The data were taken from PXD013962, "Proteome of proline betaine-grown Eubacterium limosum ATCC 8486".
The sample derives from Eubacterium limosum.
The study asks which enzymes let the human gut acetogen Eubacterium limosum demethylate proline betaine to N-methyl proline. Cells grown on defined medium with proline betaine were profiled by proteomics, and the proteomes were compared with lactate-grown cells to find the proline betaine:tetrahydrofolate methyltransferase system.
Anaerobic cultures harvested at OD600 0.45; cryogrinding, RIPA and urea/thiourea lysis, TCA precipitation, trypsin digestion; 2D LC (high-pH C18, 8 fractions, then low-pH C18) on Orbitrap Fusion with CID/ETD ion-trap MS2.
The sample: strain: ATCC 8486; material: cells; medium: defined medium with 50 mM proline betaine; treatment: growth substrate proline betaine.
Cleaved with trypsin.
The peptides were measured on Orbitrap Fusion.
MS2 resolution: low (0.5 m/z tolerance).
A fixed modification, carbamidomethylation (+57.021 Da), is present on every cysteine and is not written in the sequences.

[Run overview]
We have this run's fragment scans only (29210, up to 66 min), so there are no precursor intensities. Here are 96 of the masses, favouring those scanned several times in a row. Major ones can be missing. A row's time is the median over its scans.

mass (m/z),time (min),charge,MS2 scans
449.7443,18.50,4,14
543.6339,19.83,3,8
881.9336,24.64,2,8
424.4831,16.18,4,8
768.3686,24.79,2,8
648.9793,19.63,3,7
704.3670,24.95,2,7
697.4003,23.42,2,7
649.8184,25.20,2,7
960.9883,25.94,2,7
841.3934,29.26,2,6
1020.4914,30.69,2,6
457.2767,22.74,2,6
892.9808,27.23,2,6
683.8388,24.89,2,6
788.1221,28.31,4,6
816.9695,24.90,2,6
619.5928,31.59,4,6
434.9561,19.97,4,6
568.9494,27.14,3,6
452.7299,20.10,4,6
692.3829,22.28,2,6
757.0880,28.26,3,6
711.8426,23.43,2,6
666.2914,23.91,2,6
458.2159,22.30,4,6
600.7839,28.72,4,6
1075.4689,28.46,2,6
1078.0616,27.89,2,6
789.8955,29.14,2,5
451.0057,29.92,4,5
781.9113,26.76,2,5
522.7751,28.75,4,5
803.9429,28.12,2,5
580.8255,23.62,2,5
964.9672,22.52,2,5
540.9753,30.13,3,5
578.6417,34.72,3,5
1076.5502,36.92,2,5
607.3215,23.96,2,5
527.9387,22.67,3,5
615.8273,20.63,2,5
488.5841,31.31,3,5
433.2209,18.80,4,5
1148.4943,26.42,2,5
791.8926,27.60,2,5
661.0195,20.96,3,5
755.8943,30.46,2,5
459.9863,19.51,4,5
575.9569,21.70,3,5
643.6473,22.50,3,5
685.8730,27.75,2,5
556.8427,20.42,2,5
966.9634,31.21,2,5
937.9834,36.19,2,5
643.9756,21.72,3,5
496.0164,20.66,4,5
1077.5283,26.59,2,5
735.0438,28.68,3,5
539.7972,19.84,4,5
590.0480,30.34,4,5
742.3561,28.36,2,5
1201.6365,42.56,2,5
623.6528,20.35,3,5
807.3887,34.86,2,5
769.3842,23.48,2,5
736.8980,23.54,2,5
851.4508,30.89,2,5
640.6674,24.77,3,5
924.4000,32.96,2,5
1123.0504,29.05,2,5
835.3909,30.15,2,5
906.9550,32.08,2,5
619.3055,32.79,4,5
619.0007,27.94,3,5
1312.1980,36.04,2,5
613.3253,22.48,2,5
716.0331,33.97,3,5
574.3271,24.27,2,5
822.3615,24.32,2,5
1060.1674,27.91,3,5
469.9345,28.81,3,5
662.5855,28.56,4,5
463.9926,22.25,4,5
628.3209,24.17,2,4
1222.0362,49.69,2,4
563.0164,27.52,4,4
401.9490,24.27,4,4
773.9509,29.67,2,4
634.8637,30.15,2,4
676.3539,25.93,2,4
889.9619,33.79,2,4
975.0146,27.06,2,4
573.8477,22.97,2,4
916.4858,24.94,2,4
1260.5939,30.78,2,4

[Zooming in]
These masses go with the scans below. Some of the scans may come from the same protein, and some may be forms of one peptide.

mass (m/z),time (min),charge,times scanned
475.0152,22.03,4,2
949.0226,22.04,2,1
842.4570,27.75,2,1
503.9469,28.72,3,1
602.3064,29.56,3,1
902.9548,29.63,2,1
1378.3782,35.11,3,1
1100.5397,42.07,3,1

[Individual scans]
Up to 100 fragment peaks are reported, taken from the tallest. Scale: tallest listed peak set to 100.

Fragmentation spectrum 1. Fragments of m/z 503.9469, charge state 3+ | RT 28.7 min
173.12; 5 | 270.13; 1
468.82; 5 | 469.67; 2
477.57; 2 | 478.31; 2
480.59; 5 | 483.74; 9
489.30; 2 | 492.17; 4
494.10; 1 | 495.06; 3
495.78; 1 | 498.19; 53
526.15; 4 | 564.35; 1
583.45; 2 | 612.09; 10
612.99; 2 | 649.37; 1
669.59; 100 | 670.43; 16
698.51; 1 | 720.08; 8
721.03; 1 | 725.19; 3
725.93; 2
Possible sequences:
1. ATDGDIVHLSQIIK (0.90)
Source protein: GntR family transcriptional regulator (B2M23_15065, A0AAC9W3Y7)
Fragment ions:
y12^2 669.59
prec-18^3 498.19
y11^2 612.09
y13^2 720.08
y13^3 480.59
b2 173.12
y9^2 526.15

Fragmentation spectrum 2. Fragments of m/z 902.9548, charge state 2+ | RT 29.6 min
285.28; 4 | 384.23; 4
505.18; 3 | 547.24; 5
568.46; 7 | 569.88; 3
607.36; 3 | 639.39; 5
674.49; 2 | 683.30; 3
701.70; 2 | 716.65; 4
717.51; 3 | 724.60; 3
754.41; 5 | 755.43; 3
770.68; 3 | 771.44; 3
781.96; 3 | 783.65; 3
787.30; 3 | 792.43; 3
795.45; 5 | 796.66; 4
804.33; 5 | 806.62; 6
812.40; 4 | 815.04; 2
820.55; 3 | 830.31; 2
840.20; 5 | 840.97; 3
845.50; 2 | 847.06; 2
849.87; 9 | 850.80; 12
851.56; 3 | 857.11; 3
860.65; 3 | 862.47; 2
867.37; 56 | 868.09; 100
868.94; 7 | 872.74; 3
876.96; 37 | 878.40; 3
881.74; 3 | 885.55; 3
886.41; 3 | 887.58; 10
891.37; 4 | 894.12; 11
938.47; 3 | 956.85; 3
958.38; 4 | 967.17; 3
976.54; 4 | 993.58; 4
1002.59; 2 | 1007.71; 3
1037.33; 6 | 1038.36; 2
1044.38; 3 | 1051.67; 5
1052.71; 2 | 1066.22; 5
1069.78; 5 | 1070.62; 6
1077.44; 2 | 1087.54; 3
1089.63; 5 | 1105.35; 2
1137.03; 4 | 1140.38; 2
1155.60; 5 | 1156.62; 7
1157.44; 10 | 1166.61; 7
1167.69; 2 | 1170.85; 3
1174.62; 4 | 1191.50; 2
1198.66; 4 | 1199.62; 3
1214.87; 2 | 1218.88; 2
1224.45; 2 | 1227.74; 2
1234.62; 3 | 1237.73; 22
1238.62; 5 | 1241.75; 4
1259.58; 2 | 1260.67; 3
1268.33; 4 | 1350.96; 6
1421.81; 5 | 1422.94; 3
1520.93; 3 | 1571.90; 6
Possible sequences:
1. FHVAIADICGNPYISK (0.99)
Source protein: GntR family transcriptional regulator (B2M23_15065, A0AAC9W3Y7)
Fragment ions:
y11 1237.73
prec-18^2 894.12
y10 1166.61
b5 568.46
b14 1571.90
b6 639.39
y13 1421.81
y11 iso1 1238.62
y9 1051.67
b7 754.41
b3 384.23
b2 285.28
b11 1198.66
y5 607.36
y8 938.47
y14 1520.93
b11 iso1 1199.62
y13 iso1 1422.94
y9 iso1 1052.71
y10 iso1 1167.69

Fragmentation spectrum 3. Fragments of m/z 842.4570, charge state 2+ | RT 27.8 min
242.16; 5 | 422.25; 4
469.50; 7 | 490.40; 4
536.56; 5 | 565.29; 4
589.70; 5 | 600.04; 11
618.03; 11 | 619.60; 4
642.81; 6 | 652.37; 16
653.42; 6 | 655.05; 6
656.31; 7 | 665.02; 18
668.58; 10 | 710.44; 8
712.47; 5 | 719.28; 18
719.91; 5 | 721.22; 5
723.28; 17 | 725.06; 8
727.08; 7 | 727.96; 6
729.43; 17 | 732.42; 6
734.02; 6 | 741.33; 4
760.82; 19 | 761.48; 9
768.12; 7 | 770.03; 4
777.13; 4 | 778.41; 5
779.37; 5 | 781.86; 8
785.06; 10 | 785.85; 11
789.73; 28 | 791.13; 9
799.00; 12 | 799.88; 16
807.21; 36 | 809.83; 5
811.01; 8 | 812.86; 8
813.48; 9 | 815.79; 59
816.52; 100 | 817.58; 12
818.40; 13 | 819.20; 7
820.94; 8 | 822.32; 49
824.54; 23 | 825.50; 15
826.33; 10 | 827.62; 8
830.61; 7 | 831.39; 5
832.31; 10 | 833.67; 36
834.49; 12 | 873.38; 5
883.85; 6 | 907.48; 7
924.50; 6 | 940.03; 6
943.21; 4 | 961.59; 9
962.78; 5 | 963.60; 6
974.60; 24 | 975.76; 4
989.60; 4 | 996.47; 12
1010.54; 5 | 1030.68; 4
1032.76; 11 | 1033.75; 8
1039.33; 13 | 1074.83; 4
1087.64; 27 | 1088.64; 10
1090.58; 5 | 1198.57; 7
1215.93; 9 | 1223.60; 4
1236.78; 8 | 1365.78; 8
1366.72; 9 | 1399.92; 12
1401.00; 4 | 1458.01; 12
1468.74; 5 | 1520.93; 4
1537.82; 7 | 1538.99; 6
Possible sequences:
1. IIELQLNHAGFETAK (0.99)
Source protein: Stage 0 sporulation protein A homolog (B2M23_15575, A0AAC9QWG0)
Fragment ions:
prec-18^2 833.67
y10 1087.64
y9 974.60
b7 824.54
y12^2 665.02
y13^2 729.43
y7 723.28
y6 652.37
b7 iso1 825.50
b9 1032.76
y10 iso1 1088.64
b8 961.59
b11 1236.78
b9 iso1 1033.75
b12 1365.78
b6 710.44
y11-17 1198.57
b14 1537.82
b4 469.50
y6 iso1 653.42
b14 iso1 1538.99
b8 iso1 962.78
b14-17 1520.93
y9 iso1 975.76

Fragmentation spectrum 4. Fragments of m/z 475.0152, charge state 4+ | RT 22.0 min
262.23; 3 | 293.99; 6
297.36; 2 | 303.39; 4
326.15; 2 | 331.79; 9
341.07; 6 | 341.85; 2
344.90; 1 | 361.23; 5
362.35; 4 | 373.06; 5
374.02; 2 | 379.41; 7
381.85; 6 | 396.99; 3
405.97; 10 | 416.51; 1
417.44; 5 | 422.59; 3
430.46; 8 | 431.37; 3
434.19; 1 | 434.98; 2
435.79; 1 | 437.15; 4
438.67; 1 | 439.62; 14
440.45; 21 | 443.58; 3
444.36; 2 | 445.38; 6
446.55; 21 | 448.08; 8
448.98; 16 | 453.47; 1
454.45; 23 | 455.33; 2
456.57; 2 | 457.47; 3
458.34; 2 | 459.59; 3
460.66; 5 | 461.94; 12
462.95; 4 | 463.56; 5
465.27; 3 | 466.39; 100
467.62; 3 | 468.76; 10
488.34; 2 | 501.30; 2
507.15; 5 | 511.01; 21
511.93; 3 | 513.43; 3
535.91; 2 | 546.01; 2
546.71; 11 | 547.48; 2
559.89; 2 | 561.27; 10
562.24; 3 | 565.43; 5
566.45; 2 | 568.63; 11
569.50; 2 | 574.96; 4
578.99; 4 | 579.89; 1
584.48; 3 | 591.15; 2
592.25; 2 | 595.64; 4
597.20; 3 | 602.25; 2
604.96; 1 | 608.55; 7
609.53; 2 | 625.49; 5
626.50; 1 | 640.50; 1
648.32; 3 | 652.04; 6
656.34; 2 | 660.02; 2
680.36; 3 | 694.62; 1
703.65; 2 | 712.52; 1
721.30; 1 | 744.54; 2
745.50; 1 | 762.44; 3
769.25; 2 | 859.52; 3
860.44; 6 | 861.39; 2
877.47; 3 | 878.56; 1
Possible sequences:
1. KKPANALSPIDNSSIVDK (0.99)
Source protein: GntR family transcriptional regulator (B2M23_15065, A0AAC9W3Y7)
Fragment ions:
b9^2 454.45
b13^3 446.55
b10^2 511.01
b11^2 568.63
y5 561.27
b8^2 405.97
y3 361.23
y6 648.32
y8 877.47
y5 iso1 562.24
y2 262.23
y7 762.44
y8 iso1 878.56

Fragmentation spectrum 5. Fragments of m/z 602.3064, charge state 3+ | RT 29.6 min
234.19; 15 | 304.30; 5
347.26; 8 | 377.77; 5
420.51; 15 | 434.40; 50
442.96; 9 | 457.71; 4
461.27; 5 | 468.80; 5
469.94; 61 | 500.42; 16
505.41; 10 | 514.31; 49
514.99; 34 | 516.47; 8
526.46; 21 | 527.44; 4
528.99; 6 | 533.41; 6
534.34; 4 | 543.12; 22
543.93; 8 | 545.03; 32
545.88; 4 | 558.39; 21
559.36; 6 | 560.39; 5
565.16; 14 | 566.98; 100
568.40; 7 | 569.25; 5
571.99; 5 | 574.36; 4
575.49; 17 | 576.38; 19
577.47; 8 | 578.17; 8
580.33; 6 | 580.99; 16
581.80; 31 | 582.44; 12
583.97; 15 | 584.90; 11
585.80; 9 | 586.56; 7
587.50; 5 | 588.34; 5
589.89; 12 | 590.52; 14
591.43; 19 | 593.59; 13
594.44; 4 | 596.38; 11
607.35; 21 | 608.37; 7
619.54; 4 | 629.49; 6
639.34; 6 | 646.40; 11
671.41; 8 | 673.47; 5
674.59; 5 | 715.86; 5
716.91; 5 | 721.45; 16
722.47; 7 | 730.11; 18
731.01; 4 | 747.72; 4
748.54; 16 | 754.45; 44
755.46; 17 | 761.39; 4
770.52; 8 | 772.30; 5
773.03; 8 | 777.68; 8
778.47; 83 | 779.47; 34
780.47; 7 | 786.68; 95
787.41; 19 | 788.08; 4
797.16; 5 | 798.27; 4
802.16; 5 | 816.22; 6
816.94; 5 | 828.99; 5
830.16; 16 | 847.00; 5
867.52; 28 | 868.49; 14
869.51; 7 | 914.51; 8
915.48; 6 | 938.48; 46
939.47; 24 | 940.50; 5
The same neutral mass as scan 2, at another charge and at about the same time. The peaks in common include scan 2's b5, b7, y5 and y8.
Possible sequences:
1. FHVAIADICGNPYISK (0.99)
Source protein: GntR family transcriptional regulator (B2M23_15065, A0AAC9W3Y7)
Fragment ions:
b14^2 786.68
y7 778.47
y8^2 469.94
b8^2 434.40
b9^2 514.31
y8 938.48
b7 754.45
y7 iso1 779.47
b8 867.52
y8 iso1 939.47
b10^2 543.12
y5 607.35
y9^2 526.46
b13^2 730.11
b7 iso1 755.46
y6 721.45
b15^2 830.16
y2 234.19
y10^2 583.97
b8 iso1 868.49
prec-18^3 596.38
b9-18^2 505.41
y3 347.26
y5 iso1 608.37
y6 iso1 722.47
b5 568.40

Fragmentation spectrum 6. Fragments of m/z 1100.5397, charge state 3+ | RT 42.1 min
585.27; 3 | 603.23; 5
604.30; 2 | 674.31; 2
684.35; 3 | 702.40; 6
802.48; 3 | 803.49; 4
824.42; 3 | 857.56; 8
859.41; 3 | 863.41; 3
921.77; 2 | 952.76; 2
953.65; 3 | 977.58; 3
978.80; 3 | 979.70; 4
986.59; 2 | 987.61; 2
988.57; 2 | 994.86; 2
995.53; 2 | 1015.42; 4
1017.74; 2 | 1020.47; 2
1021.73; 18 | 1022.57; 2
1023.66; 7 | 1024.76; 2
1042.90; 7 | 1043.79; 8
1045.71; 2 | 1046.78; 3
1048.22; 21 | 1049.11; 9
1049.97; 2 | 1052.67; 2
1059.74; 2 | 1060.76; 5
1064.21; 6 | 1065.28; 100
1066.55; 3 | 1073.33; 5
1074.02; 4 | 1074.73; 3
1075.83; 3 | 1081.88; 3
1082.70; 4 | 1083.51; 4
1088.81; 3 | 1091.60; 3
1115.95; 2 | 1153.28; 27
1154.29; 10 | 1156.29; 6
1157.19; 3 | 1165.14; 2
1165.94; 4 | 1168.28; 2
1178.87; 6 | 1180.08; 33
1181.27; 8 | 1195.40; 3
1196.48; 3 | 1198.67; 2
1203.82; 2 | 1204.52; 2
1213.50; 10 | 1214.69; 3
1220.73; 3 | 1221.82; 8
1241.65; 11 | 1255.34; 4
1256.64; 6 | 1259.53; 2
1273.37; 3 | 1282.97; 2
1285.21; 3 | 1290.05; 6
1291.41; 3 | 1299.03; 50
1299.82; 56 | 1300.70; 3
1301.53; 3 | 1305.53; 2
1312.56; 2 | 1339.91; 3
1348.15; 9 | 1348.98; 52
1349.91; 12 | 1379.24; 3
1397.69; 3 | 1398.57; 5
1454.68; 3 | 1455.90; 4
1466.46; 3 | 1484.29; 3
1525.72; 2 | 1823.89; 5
Possible sequences:
1. DDTGDVVNGLN[+0.9840]LGADDYITKPFIFDELLAR at M+2 (0.35)
2. DDTGDVVN[+0.9840]GLNLGADDYITKPFIFDELLAR at M+2 (0.25)
Source protein: Stage 0 sporulation protein A homolog (B2M23_15575, A0AAC9QWG0), if the peptide is right
Fragment ions (top candidate):
y11 or b25^2 1348.98
y23^2 1299.03
y22^2 1241.65
y21^2 1213.50
y24^2 1348.15
b7 702.40
b6 603.23
y25^2 1397.69
y10 1220.73
y7 863.41
b6 iso1 604.30
b10 986.59

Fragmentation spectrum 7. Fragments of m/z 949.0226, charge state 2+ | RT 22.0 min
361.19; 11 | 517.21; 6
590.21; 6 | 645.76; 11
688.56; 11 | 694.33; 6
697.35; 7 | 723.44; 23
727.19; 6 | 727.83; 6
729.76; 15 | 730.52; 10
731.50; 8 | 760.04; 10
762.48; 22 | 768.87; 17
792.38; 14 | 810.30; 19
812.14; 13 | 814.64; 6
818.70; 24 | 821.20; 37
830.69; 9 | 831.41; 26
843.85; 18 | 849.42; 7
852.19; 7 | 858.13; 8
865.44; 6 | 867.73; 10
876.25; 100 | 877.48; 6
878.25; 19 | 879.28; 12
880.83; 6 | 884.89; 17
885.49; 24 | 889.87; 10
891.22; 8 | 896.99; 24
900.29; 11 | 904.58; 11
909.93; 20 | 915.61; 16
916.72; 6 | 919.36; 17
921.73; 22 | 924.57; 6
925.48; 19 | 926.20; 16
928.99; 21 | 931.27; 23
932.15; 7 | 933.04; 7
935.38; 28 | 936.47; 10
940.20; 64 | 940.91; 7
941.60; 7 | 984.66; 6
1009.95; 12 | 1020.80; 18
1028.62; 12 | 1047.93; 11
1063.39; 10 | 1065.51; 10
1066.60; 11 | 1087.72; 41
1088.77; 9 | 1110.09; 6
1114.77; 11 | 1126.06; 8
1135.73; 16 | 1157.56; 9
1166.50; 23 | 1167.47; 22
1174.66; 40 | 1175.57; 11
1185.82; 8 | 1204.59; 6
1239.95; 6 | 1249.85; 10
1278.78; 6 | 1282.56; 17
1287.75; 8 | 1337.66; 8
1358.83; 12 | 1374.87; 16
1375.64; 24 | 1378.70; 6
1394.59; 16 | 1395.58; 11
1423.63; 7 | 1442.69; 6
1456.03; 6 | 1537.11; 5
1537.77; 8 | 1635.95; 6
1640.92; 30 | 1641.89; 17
Possible sequences:
1. KKPANALSPIDNSSIVDK (0.99)
Source protein: GntR family transcriptional regulator (B2M23_15065, A0AAC9W3Y7)
Fragment ions:
b17^2 or y17-18^2 876.25
prec-18^2 940.20
y10 1087.72
y11 1174.66
y16^2 821.20
y16 1640.92
b16^2 818.70
b7 723.44
y7 762.48
b10 1020.80
y16 iso1 1641.89
b11 1135.73
y13 1358.83
y11 iso1 1175.57
y3 361.19
b12 1249.85
y10 iso1 1088.77
y11-17 1157.56
y12 1287.75
b14 1423.63
b16 1635.95
b15 1537.11

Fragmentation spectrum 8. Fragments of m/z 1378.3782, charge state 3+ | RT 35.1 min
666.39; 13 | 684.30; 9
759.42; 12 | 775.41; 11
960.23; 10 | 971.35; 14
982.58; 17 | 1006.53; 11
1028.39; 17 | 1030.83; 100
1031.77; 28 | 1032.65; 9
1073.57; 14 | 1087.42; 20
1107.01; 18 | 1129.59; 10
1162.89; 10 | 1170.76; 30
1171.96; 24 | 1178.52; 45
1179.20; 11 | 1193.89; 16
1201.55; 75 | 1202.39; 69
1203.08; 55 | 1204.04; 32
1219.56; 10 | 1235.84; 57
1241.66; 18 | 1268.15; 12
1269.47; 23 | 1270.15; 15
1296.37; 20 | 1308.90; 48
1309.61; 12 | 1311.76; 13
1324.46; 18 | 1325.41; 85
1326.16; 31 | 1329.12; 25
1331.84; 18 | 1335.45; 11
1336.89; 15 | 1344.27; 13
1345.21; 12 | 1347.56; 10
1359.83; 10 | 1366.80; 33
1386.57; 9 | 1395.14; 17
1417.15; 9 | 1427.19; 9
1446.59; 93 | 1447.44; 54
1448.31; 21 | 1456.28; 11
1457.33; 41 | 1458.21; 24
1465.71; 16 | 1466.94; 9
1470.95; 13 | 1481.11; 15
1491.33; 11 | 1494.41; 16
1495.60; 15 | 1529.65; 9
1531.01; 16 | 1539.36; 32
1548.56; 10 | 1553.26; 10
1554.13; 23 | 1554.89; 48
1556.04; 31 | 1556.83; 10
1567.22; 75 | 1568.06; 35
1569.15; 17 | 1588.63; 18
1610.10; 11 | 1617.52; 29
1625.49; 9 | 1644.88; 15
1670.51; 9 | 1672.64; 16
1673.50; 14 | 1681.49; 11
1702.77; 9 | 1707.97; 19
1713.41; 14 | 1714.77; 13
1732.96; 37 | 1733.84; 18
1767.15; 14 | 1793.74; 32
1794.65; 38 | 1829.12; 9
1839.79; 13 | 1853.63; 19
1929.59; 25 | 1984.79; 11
Possible sequences: none found

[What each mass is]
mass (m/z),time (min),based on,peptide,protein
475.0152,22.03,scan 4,KKPANALSPIDNSSIVDK,GntR family transcriptional regulator (A0AAC9W3Y7)
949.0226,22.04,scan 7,KKPANALSPIDNSSIVDK,GntR family transcriptional regulator (A0AAC9W3Y7)
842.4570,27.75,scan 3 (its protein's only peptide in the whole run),IIELQLNHAGFETAK,Stage 0 sporulation protein A homolog (A0AAC9QWG0) (rests on one peptide)
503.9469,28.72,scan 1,ATDGDIVHLSQIIK,GntR family transcriptional regulator (A0AAC9W3Y7)
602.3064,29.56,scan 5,FHVAIADICGNPYISK,GntR family transcriptional regulator (A0AAC9W3Y7)
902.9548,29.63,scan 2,FHVAIADICGNPYISK,GntR family transcriptional regulator (A0AAC9W3Y7)
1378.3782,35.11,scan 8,unknown,-
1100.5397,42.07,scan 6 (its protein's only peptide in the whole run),DDTGDVVNGLN[+0.9840]LGADDYITKPFIFDELLAR at M+2 (only a guess),"Stage 0 sporulation protein A homolog (A0AAC9QWG0), if the peptide is right (rests on one peptide)"

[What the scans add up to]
- Scans 1, 2, 4, 5 and 7: 3 peptides of GntR family transcriptional regulator (B2M23_15065, A0AAC9W3Y7). These scans cover residues 6-23, 128-141 and 162-177 of its 238 residues.